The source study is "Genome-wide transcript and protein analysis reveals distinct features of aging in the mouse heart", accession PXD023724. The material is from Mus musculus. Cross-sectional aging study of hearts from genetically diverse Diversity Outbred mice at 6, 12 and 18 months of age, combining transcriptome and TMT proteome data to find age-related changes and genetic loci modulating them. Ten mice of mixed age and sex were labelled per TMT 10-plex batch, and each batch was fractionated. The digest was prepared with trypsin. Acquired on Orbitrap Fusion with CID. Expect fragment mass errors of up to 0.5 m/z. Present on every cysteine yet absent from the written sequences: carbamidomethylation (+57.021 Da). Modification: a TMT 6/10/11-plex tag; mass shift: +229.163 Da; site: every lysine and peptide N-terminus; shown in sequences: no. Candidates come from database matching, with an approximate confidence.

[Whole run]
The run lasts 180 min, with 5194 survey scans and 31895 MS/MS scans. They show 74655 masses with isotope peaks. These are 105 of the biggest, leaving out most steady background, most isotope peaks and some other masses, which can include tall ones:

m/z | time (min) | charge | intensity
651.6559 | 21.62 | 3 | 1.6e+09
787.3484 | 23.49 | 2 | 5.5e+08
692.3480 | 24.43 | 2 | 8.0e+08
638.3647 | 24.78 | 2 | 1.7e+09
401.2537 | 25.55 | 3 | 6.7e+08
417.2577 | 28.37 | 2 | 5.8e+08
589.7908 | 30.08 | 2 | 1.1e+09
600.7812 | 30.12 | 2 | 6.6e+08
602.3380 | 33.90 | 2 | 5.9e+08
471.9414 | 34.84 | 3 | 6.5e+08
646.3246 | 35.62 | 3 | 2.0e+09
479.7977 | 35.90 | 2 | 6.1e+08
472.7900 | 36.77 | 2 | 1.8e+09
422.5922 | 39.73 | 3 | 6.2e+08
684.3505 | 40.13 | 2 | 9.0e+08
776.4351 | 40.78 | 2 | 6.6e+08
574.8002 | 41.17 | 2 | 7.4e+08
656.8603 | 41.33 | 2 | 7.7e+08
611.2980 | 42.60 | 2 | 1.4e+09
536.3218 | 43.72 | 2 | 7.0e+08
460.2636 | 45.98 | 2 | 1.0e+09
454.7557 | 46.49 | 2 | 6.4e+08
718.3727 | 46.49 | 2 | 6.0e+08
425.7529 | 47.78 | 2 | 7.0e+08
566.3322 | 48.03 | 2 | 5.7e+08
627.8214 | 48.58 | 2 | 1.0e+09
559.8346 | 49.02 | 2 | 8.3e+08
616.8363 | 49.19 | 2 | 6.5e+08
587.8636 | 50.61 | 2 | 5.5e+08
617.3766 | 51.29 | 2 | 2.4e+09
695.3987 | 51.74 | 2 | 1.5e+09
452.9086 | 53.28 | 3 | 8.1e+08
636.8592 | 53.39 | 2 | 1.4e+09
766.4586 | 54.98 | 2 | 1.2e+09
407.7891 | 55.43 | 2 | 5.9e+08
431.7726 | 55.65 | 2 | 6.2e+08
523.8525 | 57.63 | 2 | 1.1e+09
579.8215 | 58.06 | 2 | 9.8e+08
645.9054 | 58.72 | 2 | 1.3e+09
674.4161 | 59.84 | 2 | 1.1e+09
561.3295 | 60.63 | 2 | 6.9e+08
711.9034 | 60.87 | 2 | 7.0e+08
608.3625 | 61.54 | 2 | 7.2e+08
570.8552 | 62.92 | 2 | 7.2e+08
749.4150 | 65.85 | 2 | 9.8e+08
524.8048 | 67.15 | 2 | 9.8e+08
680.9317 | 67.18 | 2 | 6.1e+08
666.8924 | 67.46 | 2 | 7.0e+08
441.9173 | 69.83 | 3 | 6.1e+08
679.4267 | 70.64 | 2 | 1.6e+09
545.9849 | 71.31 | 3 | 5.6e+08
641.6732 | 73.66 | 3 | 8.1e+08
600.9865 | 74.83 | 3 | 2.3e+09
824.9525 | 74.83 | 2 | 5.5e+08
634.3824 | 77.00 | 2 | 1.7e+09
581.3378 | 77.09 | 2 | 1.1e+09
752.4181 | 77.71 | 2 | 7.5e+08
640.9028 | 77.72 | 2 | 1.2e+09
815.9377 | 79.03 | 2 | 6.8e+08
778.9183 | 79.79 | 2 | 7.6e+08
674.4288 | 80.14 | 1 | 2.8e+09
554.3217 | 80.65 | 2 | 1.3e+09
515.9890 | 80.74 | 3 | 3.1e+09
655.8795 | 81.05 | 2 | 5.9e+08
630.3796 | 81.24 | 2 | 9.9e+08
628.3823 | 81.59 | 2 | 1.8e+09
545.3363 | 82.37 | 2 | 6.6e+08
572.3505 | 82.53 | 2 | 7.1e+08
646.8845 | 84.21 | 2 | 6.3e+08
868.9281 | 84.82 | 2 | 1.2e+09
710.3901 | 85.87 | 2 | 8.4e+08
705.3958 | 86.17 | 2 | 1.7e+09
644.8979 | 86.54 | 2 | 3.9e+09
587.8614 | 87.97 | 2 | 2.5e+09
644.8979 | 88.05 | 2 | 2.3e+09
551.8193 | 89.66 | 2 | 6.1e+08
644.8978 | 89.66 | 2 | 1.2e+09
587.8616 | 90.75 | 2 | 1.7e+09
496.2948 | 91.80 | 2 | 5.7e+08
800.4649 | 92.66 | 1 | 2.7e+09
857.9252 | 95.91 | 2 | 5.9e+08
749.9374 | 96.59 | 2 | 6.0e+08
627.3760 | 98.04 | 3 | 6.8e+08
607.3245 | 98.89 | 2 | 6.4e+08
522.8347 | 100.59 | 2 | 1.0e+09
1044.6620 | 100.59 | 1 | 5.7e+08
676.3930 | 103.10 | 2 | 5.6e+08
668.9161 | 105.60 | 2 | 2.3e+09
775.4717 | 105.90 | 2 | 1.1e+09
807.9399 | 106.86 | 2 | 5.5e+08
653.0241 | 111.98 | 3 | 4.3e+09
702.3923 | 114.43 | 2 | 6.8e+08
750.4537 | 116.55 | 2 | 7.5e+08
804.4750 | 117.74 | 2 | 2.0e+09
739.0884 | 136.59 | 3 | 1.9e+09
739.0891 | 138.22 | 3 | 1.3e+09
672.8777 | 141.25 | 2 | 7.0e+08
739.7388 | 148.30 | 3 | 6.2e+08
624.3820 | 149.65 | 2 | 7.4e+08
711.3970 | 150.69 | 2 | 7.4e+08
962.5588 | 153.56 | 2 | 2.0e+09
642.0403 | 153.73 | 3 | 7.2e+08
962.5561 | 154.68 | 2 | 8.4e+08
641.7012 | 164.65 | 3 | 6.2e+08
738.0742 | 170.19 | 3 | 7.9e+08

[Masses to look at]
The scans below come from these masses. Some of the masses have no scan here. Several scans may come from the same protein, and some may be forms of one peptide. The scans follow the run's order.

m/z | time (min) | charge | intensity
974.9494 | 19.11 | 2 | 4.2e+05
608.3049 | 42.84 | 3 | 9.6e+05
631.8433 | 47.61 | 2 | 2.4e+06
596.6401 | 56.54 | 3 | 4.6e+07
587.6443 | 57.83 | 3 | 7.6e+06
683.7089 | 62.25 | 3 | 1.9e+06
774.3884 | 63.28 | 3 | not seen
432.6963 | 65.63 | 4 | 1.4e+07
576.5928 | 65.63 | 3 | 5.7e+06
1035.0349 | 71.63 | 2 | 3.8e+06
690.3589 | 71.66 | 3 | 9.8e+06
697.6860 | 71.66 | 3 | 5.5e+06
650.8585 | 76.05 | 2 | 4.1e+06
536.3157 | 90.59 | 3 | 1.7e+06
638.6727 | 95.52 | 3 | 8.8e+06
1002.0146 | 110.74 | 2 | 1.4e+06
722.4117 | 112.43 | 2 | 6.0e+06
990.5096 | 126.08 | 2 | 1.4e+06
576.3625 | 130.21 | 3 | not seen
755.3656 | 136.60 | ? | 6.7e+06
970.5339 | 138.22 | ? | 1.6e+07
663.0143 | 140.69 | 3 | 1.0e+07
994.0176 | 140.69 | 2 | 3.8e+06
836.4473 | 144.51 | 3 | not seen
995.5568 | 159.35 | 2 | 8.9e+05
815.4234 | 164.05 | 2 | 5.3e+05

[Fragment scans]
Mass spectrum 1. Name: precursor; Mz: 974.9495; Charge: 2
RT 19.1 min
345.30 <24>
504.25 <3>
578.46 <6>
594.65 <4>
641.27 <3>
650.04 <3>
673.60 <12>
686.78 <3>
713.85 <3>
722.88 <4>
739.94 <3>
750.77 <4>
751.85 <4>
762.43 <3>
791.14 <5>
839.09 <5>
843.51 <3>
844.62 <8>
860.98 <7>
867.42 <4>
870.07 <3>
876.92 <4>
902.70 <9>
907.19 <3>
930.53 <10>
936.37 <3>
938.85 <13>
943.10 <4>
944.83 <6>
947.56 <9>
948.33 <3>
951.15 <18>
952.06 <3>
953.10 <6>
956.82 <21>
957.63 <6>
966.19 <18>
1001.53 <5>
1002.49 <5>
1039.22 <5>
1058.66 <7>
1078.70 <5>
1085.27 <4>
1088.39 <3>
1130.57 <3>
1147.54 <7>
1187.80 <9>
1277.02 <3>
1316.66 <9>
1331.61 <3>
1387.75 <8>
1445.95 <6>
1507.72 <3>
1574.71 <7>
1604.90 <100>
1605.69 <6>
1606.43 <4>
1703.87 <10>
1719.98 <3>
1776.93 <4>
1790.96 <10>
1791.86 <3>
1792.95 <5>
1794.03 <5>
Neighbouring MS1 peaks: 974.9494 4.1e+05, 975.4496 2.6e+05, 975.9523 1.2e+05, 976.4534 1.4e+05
Candidates, best first: {"N[Deamidated]SLQEQQEEEEEAR": "95%"}
Ion assignments: 345.30 is b1, 504.25 is y4, 673.60 is b4, 762.43 is y6, 902.70 is a6, 930.53 is b6, 966.19 is p-18(2+), 1001.53 is y8-18, 1002.49 is y8-17, 1058.66 is b7, 1130.57 is y9-17, 1147.54 is y9, 1187.80 is b8, 1316.66 is b9, 1387.75 is y11-17, 1445.95 is b10, 1574.71 is b11, 1604.90 is y13, 1703.87 is b12

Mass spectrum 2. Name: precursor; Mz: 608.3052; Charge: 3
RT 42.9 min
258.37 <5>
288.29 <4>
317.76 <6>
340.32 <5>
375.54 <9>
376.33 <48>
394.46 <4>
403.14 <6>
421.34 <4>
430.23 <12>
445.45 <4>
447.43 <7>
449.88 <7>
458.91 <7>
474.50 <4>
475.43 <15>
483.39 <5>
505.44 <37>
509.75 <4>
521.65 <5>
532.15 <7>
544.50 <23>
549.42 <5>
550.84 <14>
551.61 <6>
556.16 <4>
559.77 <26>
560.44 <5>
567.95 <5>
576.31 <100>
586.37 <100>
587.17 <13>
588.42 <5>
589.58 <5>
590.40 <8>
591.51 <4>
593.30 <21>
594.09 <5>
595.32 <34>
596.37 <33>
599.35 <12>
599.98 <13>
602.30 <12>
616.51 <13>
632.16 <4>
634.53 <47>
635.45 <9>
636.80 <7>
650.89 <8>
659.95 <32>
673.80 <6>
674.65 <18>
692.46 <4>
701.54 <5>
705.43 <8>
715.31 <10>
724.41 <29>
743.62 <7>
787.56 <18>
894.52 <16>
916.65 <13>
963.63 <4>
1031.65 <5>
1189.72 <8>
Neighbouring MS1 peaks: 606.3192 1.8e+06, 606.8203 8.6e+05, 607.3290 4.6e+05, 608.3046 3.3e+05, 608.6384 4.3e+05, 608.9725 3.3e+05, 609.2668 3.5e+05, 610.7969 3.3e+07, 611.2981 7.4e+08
Candidates, best first: {"DEEALEDSAEEK": "99%"}
Ion assignments: 376.33 is y1, 449.88 is b6-18(2+), 458.91 is b6(2+), 474.50 is b2, 505.44 is y2, 550.84 is b8-18(2+), 559.77 is b8(2+), 586.37 is b9-18(2+), 595.32 is b9(2+), 616.51 is y3-18, 634.53 is y3, 635.45 is y3 iso1, 650.89 is b10-18(2+), 659.95 is b10(2+), 705.43 is y4, 724.41 is b11(2+), 787.56 is b5, 916.65 is b6, 1031.65 is b7, 1189.72 is b9

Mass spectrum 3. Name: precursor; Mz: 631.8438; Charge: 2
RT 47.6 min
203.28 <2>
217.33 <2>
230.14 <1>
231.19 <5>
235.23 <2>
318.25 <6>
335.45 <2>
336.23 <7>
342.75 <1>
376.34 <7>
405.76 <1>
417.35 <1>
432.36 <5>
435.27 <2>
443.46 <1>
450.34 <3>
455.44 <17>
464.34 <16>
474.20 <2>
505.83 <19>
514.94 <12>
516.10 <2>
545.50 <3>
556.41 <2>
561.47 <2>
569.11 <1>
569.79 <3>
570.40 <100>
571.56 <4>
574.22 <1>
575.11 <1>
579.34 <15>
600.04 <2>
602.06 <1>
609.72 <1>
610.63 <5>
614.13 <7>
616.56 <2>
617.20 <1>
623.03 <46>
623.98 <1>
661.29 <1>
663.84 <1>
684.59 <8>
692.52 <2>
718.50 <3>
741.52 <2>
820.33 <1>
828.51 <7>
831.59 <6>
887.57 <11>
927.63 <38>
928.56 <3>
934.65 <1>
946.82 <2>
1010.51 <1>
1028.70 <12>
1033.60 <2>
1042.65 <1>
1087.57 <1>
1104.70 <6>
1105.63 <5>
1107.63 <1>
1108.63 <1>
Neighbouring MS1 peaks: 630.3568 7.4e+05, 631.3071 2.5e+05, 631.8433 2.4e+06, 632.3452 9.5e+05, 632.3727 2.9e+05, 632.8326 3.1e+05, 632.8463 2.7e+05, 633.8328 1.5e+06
Candidates, best first: {"VNQIGSVTES": "99%"}
Ion assignments: 318.25 is y3-18, 336.23 is y3, 579.34 is y6, 623.03 is p-18(2+), 684.59 is b4, 828.51 is b6, 927.63 is b7, 928.56 is b7 iso1, 1028.70 is b8

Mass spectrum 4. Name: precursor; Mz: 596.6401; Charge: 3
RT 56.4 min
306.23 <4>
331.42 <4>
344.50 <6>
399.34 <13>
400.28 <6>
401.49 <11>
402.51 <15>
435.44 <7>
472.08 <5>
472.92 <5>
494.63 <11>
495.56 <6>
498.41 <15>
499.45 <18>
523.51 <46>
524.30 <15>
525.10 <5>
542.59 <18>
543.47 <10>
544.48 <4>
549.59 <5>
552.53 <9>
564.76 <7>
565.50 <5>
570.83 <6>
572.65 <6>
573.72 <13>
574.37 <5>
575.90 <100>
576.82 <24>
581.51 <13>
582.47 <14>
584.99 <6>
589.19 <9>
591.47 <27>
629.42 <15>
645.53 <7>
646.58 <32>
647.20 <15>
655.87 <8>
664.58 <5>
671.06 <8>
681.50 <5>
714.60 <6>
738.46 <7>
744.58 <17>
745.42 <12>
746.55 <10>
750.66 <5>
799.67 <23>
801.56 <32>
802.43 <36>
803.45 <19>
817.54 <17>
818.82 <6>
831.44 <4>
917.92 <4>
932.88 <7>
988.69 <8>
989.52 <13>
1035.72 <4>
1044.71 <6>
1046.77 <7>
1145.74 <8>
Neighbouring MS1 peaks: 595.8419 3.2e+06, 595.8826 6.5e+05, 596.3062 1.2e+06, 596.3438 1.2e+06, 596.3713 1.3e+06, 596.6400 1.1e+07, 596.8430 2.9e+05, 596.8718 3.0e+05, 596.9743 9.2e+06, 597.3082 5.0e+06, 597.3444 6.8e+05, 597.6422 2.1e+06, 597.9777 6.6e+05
Candidates, best first: {"LAQSN[Deamidated]GWGVM[Oxidation]VSHR": "25%"}
Ion assignments: 399.34 is y3, 401.49 is y7(2+), 494.63 is b7(2+) or y8(2+), 498.41 is y4, 542.59 is b3, 572.65 is b9(2+), 629.42 is b4, 645.53 is y5, 744.58 is b5 or y6, 801.56 is y7 or b6

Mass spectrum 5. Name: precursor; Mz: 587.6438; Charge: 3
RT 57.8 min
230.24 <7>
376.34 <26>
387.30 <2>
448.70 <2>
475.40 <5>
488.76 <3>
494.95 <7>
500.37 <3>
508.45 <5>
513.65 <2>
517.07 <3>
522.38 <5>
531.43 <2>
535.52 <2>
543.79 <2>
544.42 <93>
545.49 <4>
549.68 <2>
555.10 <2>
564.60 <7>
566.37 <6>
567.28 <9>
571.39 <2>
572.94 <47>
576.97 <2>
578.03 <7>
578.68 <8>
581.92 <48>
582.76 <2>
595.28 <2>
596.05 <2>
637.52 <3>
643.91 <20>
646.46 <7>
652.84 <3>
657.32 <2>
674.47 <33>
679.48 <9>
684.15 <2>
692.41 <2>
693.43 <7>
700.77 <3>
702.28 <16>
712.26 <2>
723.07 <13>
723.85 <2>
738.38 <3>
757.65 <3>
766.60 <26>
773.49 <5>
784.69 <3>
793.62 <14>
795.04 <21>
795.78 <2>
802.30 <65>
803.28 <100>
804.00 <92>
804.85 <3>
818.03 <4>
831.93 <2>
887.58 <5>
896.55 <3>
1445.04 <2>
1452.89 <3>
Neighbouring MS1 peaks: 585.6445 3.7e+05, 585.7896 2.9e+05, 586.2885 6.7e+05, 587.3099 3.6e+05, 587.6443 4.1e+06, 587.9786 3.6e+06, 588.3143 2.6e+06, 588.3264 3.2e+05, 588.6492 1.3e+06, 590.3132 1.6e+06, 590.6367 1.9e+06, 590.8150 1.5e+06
Candidates, best first: {"SGNGEVTFENVK plus a sodium ion in place of a proton (+21.982 Da), site not determined": "90%"}
Ion assignments: 376.34 is y1, 475.40 is y2, 494.95 is y6(2+), 544.42 is y7(2+), 571.39 is y3-18, 581.92 is p-18(3+), 637.52 is y9(2+), 643.91 is b10(2+), 674.47 is b5, 693.43 is b11(2+), 723.07 is y11(2+), 773.49 is b6, 887.58 is y5

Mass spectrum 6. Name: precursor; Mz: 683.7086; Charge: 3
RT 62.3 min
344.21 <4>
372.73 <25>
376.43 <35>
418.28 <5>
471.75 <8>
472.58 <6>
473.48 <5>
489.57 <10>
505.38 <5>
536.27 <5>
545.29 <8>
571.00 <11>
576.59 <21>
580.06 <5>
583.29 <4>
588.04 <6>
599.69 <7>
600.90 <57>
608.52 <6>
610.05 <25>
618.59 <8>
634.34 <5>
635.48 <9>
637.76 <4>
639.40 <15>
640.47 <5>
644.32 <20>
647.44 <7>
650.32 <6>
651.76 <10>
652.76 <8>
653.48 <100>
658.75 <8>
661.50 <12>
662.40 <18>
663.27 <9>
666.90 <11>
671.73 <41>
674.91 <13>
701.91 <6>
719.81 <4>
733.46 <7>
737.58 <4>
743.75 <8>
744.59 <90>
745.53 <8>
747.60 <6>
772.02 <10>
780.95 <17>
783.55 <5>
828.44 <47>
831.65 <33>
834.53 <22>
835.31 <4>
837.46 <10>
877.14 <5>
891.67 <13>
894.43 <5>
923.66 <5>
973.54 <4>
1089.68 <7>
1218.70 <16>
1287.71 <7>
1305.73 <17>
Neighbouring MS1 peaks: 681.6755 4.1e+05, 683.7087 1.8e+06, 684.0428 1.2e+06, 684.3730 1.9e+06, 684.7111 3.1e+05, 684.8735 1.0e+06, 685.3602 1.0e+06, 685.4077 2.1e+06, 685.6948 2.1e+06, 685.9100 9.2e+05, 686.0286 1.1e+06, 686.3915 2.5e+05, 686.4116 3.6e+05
Candidates, best first: {"STSIDTGPTESPASLK": "99%"}
Ion assignments: 376.43 is y1, 418.28 is b2, 489.57 is y2, 505.38 is b3, 545.29 is b9(2+), 571.00 is y9-18(2+), 576.59 is y3, 580.06 is y9(2+), 600.90 is b10-18(2+), 608.52 is y10(2+), 610.05 is b10(2+), 618.59 is b4, 647.44 is y4, 653.48 is b11(2+), 701.91 is b12(2+), 733.46 is b5, 737.58 is b13(2+), 744.59 is y5, 745.53 is y5 iso1, 772.02 is b14-18(2+), 780.95 is b14(2+), 828.44 is b15-18(2+), 831.65 is y6, 834.53 is b6, 837.46 is b15(2+), 891.67 is b7, 1089.68 is b9, 1218.70 is b10, 1287.71 is b11-18, 1305.73 is b11

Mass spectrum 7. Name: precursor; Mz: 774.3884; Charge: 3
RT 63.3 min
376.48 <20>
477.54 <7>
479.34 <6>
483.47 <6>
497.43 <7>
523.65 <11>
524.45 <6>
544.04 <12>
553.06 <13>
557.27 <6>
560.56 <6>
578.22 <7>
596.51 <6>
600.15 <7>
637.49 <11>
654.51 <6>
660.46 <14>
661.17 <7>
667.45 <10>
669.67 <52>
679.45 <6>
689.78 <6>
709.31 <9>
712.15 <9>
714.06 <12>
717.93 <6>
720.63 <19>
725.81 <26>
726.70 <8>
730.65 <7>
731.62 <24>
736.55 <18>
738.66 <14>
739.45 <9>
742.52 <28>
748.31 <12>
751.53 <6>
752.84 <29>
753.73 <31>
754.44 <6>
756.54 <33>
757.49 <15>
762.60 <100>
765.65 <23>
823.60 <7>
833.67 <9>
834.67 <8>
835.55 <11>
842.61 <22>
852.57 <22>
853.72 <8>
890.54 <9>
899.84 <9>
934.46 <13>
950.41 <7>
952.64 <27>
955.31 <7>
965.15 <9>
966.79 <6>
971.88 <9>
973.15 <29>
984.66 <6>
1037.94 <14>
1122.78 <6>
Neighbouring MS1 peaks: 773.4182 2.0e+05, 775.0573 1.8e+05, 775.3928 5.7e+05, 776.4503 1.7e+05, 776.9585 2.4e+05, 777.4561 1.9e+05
Candidates, best first: {"LGTSSDSGSTNTMNTNFK at M+1": "98%"}
Ion assignments: 376.48 is y1, 483.47 is b3-18, 523.65 is y2, 553.06 is b10-18(2+), 637.49 is y3, 660.46 is b12-18(2+), 669.67 is b12(2+), 720.63 is y4-18, 738.66 is y4, 762.60 is a6, 823.60 is y13(2+), 833.67 is b15-18(2+), 835.55 is y5-17, 842.61 is b15(2+), 852.57 is y5, 853.72 is y5 iso1, 890.54 is b16-18(2+), 899.84 is b16(2+), 934.46 is b8, 973.15 is b17(2+), 1122.78 is b10

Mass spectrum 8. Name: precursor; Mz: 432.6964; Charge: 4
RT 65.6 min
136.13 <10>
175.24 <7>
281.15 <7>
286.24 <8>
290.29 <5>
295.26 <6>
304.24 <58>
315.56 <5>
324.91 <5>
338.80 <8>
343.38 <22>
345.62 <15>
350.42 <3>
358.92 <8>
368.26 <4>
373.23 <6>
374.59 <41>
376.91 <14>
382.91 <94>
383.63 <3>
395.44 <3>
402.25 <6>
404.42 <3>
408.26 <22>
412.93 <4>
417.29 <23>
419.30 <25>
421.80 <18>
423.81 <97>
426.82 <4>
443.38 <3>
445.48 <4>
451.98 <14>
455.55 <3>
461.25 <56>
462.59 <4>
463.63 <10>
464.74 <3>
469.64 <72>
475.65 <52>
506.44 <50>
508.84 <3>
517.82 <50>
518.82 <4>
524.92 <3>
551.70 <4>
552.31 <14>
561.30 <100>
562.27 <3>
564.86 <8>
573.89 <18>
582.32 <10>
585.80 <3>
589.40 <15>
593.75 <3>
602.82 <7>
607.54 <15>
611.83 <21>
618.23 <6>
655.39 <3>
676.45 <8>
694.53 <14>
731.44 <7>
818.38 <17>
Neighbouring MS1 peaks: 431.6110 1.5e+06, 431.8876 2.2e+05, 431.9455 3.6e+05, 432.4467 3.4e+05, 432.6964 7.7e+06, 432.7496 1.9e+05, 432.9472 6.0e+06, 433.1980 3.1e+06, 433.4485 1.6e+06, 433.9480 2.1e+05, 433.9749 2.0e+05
Candidates, best first: {"IYTSIGEDYDER + a calcium ion in place of two protons (+37.947 Da) (site open)": "90%"}
Ion assignments: 136.13 is immonium Y, 175.24 is y1, 286.24 is y2-18, 304.24 is y2, 343.38 is b1, 402.25 is y3-17, 419.30 is y3, 423.81 is b6-18(2+) or y6-18(2+), 461.25 is y7(2+), 506.44 is b2, 517.82 is y8(2+), 552.31 is y9-18(2+), 561.30 is y9(2+), 564.86 is b8-18(2+), 573.89 is b8(2+), 582.32 is y4, 589.40 is b3-18, 607.54 is b3, 611.83 is y10(2+), 655.39 is b9(2+), 676.45 is b4-18, 694.53 is b4

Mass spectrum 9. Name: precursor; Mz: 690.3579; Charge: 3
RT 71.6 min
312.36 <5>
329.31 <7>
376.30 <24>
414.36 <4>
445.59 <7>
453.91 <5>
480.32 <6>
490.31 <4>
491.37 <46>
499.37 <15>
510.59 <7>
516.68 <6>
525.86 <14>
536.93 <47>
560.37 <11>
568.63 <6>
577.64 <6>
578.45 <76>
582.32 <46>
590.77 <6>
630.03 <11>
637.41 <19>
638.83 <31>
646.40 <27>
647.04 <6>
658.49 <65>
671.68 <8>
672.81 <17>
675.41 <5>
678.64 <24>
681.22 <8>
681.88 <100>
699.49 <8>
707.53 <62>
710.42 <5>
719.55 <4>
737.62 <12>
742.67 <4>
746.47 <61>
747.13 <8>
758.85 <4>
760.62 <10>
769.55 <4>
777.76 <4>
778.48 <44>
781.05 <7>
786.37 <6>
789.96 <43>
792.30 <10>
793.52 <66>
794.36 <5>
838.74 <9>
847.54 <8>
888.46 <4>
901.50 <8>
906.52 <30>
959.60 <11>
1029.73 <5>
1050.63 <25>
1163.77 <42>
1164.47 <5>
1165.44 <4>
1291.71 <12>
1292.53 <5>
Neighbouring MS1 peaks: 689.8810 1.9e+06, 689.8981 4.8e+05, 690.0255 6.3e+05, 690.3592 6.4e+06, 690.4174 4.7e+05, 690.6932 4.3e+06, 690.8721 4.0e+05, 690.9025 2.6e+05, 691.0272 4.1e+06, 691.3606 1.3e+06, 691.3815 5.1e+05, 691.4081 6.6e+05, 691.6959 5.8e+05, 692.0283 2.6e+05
Candidates, best first: {"AIYDTPCIQAESDK": "99%"}
Ion assignments: 376.30 is y1, 414.36 is b2, 453.91 is y6(2+), 491.37 is y2, 510.59 is y7(2+), 525.86 is b7(2+), 560.37 is y3-18, 578.45 is y3, 582.32 is b8(2+), 630.03 is y9-18(2+), 637.41 is b9-18(2+), 638.83 is y9(2+), 646.40 is b9(2+), 681.88 is b10(2+), 707.53 is y4, 737.62 is b11-18(2+), 746.47 is b11(2+), 747.13 is y11(2+), 778.48 is y5, 781.05 is b12-18(2+), 789.96 is b12(2+), 793.52 is b5, 794.36 is b5 iso1, 838.74 is b13-18(2+), 847.54 is b13(2+), 888.46 is y6-18, 906.52 is y6, 1050.63 is b7, 1163.77 is b8, 1291.71 is b9, 1292.53 is b9 iso1

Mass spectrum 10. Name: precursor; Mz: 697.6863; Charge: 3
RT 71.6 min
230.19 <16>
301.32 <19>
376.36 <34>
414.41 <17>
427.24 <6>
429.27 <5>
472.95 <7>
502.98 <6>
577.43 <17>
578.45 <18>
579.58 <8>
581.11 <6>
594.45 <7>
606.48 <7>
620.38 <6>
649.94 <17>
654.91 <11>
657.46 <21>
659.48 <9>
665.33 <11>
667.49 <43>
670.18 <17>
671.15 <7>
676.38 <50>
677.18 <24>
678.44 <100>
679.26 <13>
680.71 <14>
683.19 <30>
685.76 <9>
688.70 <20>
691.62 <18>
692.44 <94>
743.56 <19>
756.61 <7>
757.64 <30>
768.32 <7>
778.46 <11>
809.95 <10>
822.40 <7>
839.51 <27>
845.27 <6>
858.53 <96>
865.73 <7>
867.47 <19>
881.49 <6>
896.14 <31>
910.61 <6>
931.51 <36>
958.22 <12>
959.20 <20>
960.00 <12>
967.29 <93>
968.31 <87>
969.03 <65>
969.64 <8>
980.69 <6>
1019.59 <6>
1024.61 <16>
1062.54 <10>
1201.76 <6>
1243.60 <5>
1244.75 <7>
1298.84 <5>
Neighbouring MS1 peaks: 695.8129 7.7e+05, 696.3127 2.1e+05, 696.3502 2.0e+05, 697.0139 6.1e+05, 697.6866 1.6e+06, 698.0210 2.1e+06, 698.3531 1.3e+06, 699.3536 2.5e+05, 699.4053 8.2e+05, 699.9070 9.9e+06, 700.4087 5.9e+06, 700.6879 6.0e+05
Candidates, best first: unknown

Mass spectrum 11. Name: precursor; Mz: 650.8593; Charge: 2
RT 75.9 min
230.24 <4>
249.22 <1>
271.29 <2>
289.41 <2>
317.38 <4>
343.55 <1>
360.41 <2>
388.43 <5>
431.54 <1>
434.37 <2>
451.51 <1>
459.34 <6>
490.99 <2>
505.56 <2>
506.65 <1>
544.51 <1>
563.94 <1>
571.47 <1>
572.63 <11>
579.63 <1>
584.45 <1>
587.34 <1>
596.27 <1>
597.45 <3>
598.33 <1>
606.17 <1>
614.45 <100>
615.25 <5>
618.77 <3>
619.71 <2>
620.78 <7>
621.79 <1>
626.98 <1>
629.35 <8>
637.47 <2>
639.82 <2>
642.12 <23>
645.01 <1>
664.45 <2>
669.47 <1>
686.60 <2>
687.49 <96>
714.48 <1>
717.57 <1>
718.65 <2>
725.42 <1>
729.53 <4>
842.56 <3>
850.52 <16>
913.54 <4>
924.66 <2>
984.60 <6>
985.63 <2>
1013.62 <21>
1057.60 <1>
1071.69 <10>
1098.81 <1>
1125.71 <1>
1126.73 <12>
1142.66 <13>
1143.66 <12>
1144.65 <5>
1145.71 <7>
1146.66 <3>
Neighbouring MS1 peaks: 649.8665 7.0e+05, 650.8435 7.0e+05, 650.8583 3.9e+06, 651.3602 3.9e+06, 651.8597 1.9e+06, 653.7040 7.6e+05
Candidates, best first: {"SAAIDYYLR": "99%"}
Ion assignments: 271.29 is y2-17, 317.38 is b1, 388.43 is b2, 434.37 is y3-17, 459.34 is b3, 572.63 is b4, 597.45 is y4-17, 614.45 is y4, 642.12 is p-18(2+), 687.49 is b5, 729.53 is y5, 842.56 is y6, 850.52 is b6, 913.54 is y7, 984.60 is y8, 1013.62 is b7, 1126.73 is b8

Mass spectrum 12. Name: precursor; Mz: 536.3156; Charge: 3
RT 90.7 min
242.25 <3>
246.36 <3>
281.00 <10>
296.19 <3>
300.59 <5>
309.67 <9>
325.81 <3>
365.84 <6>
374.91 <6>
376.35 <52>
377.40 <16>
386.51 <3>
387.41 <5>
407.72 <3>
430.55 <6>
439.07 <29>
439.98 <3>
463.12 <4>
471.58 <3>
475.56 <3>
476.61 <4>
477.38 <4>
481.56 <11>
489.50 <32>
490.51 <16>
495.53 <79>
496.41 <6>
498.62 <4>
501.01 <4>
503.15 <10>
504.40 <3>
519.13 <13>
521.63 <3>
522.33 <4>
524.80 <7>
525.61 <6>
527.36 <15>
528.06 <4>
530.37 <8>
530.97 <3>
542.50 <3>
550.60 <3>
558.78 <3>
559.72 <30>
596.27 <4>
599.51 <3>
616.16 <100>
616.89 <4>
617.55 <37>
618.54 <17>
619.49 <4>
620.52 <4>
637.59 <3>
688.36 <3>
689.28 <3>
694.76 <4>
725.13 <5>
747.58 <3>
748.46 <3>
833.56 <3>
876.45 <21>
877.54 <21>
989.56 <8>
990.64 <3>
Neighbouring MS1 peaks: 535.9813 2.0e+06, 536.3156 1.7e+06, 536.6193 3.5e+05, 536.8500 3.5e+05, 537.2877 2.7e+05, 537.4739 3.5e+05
Candidates, best first: {"M[Oxidation]EIQEIQLK at M+1": "90%"}
Ion assignments: 376.35 is y1, 377.40 is y1 iso1, 439.07 is b5(2+), 489.50 is y2, 495.53 is b6(2+), 530.37 is p-18(3+), 559.72 is b7(2+), 599.51 is y3-18, 616.16 is b8(2+), 617.55 is y3, 618.54 is y3 iso1, 747.58 is b4, 876.45 is b5, 989.56 is b6, 990.64 is b6 iso1

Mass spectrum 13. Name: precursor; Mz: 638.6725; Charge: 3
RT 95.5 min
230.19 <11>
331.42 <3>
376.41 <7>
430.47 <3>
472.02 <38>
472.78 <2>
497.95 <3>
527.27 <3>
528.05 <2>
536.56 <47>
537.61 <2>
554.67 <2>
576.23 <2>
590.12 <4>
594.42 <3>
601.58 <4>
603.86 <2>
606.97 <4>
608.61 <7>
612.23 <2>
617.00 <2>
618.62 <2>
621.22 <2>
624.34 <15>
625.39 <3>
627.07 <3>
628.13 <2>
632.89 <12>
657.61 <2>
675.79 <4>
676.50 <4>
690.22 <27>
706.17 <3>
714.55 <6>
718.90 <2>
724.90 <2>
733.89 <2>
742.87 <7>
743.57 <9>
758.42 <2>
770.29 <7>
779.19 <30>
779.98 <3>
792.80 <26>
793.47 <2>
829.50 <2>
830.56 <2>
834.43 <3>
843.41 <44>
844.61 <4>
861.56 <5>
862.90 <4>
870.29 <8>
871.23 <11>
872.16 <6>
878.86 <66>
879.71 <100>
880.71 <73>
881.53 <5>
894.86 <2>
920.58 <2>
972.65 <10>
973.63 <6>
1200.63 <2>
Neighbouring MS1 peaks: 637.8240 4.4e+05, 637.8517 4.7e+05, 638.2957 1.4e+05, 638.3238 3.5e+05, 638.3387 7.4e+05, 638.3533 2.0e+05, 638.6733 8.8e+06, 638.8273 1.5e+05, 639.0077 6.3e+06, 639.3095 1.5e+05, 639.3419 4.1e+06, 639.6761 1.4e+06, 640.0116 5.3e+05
Candidates, best first: no reliable match

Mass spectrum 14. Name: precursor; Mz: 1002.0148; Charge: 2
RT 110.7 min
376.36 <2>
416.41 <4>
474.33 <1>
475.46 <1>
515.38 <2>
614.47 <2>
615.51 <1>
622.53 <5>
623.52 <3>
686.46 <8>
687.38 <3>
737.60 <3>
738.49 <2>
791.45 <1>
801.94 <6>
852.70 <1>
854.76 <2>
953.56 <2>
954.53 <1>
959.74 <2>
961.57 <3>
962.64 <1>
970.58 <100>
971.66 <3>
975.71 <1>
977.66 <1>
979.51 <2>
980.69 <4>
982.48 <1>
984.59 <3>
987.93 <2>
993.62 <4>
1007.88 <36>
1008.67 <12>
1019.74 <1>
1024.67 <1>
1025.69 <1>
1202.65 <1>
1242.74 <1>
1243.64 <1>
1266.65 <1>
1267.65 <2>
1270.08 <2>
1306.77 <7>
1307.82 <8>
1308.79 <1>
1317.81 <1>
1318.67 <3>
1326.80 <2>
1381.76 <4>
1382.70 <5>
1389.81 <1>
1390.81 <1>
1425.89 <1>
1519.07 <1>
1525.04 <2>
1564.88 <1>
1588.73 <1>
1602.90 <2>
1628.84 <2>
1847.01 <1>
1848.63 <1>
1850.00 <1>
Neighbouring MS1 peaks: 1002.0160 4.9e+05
Candidates, best first: {"ADVVM[Oxidation]SMATDDFVK": "85%", "ADVVMSM[Oxidation]ATDDFVK": "10%"}
Ion assignments for the leading candidate: 376.36 is y1, 416.41 is b2, 515.38 is b3, 622.53 is y3, 623.52 is y3 iso1, 686.46 is y10-18(2+), 737.60 is y4, 961.57 is b7-18, 962.64 is b7-18 iso1, 1381.76 is b11

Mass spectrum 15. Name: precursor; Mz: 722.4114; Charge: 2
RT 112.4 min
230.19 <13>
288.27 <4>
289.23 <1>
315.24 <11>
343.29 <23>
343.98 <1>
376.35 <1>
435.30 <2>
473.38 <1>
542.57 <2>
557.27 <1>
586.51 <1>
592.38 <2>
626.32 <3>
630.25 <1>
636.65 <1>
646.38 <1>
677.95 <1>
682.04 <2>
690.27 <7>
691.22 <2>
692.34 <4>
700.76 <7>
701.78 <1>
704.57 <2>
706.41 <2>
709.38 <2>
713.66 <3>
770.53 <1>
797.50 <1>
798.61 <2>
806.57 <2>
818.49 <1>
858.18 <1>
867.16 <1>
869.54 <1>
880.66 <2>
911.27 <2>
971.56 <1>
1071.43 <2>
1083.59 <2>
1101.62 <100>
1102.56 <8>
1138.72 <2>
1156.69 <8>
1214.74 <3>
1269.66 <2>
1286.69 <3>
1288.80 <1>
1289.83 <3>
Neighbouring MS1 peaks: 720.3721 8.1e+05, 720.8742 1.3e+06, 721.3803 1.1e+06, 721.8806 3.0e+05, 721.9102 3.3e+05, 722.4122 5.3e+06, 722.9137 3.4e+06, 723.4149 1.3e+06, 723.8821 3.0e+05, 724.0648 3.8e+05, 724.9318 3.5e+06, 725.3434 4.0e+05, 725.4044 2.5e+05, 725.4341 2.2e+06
Candidates, best first: {"IPWTAAASELR": "99%"}
Ion assignments: 288.27 is y2, 315.24 is a1, 343.29 is b1, 626.32 is b3, 713.66 is p-18(2+), 798.61 is b5, 869.54 is b6, 1083.59 is y10-18, 1101.62 is y10, 1102.56 is y10 iso1, 1138.72 is b9-18, 1156.69 is b9, 1269.66 is b10

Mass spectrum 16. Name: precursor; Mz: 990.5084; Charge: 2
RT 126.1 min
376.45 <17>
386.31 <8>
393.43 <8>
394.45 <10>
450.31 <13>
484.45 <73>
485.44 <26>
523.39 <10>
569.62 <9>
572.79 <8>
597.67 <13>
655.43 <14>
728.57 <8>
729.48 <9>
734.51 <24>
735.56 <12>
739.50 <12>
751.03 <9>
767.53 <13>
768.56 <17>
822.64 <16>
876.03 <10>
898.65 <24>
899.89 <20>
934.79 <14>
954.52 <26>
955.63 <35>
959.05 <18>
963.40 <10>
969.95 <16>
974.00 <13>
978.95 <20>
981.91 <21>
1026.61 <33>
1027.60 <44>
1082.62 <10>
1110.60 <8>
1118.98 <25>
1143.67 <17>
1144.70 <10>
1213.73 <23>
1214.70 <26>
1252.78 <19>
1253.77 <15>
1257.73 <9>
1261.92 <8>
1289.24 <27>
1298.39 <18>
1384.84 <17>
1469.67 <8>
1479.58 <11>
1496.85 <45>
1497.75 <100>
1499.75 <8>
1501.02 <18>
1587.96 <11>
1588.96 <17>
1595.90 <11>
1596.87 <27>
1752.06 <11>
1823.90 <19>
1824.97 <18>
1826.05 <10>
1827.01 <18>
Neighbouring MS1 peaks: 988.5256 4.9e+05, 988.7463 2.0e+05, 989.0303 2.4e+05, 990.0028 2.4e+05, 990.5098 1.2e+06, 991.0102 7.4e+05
Candidates, best first: {"YGFGLMQPEEDVPIR": "99%"}
Ion assignments: 393.43 is b1, 450.31 is b2, 484.45 is y4, 485.44 is y4 iso1, 728.57 is y6, 739.50 is a5, 767.53 is b5, 898.65 is b6, 954.52 is y8, 981.91 is p-18(2+), 1026.61 is b7, 1082.62 is y9, 1213.73 is y10, 1252.78 is b9, 1253.77 is b9 iso1, 1496.85 is b11, 1587.96 is y14, 1595.90 is b12

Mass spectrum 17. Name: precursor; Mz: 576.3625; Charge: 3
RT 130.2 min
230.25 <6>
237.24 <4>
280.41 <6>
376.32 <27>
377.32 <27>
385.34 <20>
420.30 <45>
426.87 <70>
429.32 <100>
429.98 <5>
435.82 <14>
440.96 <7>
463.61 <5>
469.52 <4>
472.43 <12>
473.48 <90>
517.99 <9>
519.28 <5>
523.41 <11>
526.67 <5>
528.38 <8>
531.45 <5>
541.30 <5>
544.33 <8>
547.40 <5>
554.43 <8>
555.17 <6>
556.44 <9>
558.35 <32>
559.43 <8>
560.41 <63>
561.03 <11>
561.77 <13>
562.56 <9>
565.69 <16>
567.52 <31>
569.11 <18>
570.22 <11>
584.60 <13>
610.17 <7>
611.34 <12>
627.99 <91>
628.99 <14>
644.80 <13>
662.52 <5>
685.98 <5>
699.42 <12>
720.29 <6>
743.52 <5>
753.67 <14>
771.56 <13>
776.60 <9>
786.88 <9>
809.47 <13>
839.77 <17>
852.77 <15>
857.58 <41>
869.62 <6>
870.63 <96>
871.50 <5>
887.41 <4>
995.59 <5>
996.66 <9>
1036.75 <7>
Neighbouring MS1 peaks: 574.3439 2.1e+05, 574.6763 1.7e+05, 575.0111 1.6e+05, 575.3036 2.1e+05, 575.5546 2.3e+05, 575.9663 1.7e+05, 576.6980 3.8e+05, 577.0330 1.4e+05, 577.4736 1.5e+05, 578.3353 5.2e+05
Candidates, best first: {"LEVVTVPSLSPK": "99%"}
Ion assignments: 376.32 is y1, 420.30 is y6-18(2+), 426.87 is b6-18(2+), 429.32 is y6(2+), 435.82 is b6(2+), 472.43 is b2, 473.48 is y2, 560.41 is y3, 584.60 is b9(2+), 627.99 is b10(2+), 771.56 is b5, 857.58 is y6, 870.63 is b6, 871.50 is b6 iso1, 1036.75 is b8-18

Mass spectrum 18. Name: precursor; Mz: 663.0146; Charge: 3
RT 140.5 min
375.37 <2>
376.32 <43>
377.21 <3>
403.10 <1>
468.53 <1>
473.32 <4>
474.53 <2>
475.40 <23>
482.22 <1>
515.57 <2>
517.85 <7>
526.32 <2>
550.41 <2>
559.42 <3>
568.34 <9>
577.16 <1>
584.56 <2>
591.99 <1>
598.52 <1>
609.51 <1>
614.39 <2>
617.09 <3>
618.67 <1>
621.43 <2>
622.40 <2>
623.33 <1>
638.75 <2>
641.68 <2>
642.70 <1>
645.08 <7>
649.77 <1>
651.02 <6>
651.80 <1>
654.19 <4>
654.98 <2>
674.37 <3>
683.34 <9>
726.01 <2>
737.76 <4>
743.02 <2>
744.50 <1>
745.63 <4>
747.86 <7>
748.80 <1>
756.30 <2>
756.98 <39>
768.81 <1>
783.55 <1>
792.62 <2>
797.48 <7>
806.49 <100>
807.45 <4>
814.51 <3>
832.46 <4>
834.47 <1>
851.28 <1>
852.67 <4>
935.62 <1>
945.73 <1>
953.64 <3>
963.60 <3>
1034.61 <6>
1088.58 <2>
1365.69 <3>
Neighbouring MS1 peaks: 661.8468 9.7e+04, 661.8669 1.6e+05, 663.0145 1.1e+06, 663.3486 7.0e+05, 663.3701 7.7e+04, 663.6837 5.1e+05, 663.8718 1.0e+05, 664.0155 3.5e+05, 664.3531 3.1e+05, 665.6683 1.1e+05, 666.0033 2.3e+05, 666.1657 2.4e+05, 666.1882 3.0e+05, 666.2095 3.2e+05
Compared with scan 14, the neutral mass is about 15.99 Da lighter. Recurring here: scan 14's b3 and y1. Shifted by that mass: scan 14's b11 to 1365.69.
Candidates, best first: {"ADVVMSMATDDFVK": "99%"}
Ion assignments: 376.32 is y1, 377.21 is y1 iso1, 473.32 is b7-18(2+), 475.40 is y2, 515.57 is b3, 517.85 is b8(2+), 559.42 is b9-18(2+), 568.34 is b9(2+), 614.39 is b4, 617.09 is b10-18(2+), 674.37 is b11-18(2+), 683.34 is b11(2+), 745.63 is b5, 756.98 is b12(2+), 797.48 is b13-18(2+), 806.49 is b13(2+), 814.51 is b6-18, 832.46 is b6, 852.67 is y5, 953.64 is y6, 963.60 is b7, 1034.61 is b8, 1365.69 is b11

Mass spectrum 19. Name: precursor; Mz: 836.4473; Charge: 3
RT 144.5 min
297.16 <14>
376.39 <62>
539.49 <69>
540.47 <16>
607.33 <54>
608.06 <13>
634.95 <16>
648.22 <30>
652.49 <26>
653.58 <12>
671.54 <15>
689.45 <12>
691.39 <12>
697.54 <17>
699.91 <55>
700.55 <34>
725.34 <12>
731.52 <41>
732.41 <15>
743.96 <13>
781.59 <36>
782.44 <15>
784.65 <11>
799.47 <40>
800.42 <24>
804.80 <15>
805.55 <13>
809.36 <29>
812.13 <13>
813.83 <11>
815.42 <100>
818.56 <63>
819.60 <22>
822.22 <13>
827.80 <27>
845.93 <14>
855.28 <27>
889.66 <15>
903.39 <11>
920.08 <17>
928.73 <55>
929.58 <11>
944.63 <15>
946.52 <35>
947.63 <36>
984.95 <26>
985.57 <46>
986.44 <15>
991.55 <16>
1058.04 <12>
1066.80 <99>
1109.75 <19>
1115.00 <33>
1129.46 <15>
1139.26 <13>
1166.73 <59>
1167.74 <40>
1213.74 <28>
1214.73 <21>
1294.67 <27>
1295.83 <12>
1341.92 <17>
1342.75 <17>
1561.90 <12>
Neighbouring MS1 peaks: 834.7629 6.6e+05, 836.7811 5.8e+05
Candidates, best first: {"ATSEISPAQVQGYFM[Oxidation]LYK": "99%"}
Ion assignments: 376.39 is y1, 539.49 is y2, 540.47 is y2 iso1, 607.33 is b10(2+), 648.22 is y8(2+), 652.49 is y3, 653.58 is y3 iso1, 671.54 is b11(2+), 697.54 is y9(2+), 699.91 is b12(2+), 731.52 is b5, 732.41 is b5 iso1, 781.59 is b13(2+) or y4-18, 799.47 is y4, 800.42 is y4 iso1, 818.56 is b6, 819.60 is b6 iso1, 845.93 is y12(2+) or b14-18(2+), 855.28 is b14(2+), 928.73 is b15(2+), 946.52 is y5, 984.95 is b16(2+), 1066.80 is b17(2+), 1109.75 is y6, 1166.73 is y7, 1167.74 is y7 iso1, 1213.74 is b10, 1214.73 is b10 iso1, 1294.67 is y8, 1295.83 is y8 iso1, 1341.92 is b11, 1342.75 is b11 iso1, 1561.90 is b13

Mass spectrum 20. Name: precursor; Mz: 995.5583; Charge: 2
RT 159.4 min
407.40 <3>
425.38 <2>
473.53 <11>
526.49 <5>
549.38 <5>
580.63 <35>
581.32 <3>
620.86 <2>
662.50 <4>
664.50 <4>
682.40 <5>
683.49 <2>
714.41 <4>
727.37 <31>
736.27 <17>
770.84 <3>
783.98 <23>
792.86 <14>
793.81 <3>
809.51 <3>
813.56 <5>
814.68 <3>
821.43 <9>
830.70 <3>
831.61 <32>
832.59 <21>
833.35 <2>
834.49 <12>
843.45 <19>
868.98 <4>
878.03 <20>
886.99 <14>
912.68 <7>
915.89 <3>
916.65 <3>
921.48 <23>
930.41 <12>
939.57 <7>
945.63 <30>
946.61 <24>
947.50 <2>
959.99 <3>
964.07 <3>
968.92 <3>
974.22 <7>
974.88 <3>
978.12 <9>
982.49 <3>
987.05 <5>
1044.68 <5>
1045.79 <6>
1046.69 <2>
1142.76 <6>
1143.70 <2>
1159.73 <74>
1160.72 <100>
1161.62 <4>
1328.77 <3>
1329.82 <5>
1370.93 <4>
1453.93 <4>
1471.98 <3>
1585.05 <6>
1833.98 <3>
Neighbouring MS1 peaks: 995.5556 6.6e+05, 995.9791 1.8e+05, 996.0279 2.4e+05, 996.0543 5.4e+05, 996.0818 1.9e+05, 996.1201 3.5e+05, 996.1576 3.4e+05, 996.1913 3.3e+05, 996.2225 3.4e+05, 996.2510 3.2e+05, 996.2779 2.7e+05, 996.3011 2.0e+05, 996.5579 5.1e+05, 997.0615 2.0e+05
Candidates, best first: {"YRIPADVDPLTITSSL": "99%"}
Ion assignments: 407.40 is y4, 549.38 is b2, 580.63 is b8(2+), 662.50 is b3, 736.27 is b11(2+), 792.86 is b12(2+), 830.70 is b5, 831.61 is y8, 832.59 is y8 iso1, 930.41 is b15(2+), 945.63 is b6, 946.61 is y9, 947.50 is y9 iso1, 1044.68 is b7, 1045.79 is y10, 1046.69 is y10 iso1, 1159.73 is b8, 1160.72 is y11, 1161.62 is y11 iso1, 1328.77 is y13, 1453.93 is b11-17

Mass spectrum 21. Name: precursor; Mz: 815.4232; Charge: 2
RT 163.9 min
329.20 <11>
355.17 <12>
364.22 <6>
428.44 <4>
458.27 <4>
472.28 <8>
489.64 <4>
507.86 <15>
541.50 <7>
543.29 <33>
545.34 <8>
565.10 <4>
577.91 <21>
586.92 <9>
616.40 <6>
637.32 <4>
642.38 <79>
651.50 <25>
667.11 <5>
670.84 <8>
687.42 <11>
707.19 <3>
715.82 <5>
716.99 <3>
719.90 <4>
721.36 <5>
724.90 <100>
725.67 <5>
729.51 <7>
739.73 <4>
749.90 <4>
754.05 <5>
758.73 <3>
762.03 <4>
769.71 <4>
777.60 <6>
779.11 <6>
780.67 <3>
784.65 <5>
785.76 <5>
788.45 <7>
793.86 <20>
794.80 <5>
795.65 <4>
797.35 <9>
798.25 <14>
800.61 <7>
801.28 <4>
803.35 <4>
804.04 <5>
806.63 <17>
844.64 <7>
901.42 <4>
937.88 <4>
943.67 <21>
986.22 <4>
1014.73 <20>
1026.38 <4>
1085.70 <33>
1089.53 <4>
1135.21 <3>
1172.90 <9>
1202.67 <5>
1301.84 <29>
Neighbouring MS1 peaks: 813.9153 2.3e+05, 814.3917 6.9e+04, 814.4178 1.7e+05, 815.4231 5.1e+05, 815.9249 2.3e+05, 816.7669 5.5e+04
Candidates, best first: {"VVIGMDVAASEFY": "99%"}
Ion assignments: 329.20 is y2 or b1, 428.44 is b2, 458.27 is y3, 541.50 is b3, 545.34 is y4, 616.40 is y5, 687.42 is y6, 729.51 is b5, 806.63 is p-18(2+), 844.64 is b6, 901.42 is y8, 943.67 is b7, 1014.73 is b8, 1085.70 is b9, 1089.53 is y10, 1172.90 is b10, 1202.67 is y11, 1301.84 is b11

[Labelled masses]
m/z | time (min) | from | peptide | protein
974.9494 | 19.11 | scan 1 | N[Deamidated]SLQEQQEEEEEAR | Myh10
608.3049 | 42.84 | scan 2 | DEEALEDSAEEK | Cavin2
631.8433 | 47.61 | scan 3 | VNQIGSVTES | Eno3 (or a close relative)
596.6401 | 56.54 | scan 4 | LAQSN[Deamidated]GWGVM[Oxidation]VSHR (only a guess) | Eno3 (or a close relative), if the peptide is right
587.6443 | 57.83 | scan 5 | SGNGEVTFENVK + a sodium ion in place of a proton (+21.982 Da) (site open) | Slc25a12
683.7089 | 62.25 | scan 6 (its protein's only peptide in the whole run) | STSIDTGPTESPASLK | Itsn1 (rests on one peptide)
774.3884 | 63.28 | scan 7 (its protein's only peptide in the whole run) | LGTSSDSGSTNTMNTNFK at M+1 | Nup153 (rests on one peptide)
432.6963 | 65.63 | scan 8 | IYTSIGEDYDER plus a calcium ion in place of two protons (+37.947 Da), site not determined | Phb1
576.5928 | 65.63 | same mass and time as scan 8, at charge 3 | IYTSIGEDYDER plus a calcium ion in place of two protons (+37.947 Da), site not determined | Phb1
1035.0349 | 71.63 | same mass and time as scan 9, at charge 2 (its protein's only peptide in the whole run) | AIYDTPCIQAESDK | Psmd12 (rests on one peptide)
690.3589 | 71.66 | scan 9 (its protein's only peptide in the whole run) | AIYDTPCIQAESDK | Psmd12 (rests on one peptide)
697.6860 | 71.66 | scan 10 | no label | -
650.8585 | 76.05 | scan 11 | SAAIDYYLR | Timm22
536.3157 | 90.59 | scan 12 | M[Oxidation]EIQEIQLK at M+1 | Tpm1 (or a close relative)
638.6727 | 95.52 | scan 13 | no label | -
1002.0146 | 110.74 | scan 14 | ADVVM[Oxidation]SMATDDFVK (site uncertain) | Hsdl2
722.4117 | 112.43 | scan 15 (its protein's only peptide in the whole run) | IPWTAAASELR | Slirp (rests on one peptide)
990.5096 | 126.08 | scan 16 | YGFGLMQPEEDVPIR | Ptgis
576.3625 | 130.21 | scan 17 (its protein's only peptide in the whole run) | LEVVTVPSLSPK | Mtfmt (rests on one peptide)
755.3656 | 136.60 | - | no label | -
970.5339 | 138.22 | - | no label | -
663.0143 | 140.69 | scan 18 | ADVVMSMATDDFVK | Hsdl2
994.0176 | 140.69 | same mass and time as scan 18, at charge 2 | ADVVMSMATDDFVK | Hsdl2
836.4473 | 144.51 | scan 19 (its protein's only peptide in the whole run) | ATSEISPAQVQGYFM[Oxidation]LYK | Bcs1l (rests on one peptide)
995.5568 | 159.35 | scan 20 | YRIPADVDPLTITSSL | Cryab
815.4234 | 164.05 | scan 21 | VVIGMDVAASEFY | Eno3 (or a close relative)

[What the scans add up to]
- Scans 3 and 21: 2 peptides of Beta-enolase (Eno3, P21550). These scans cover residues 240-252 and 344-353 of its 434 residues. Each could also come from a close relative. Scan 4 may belong here too.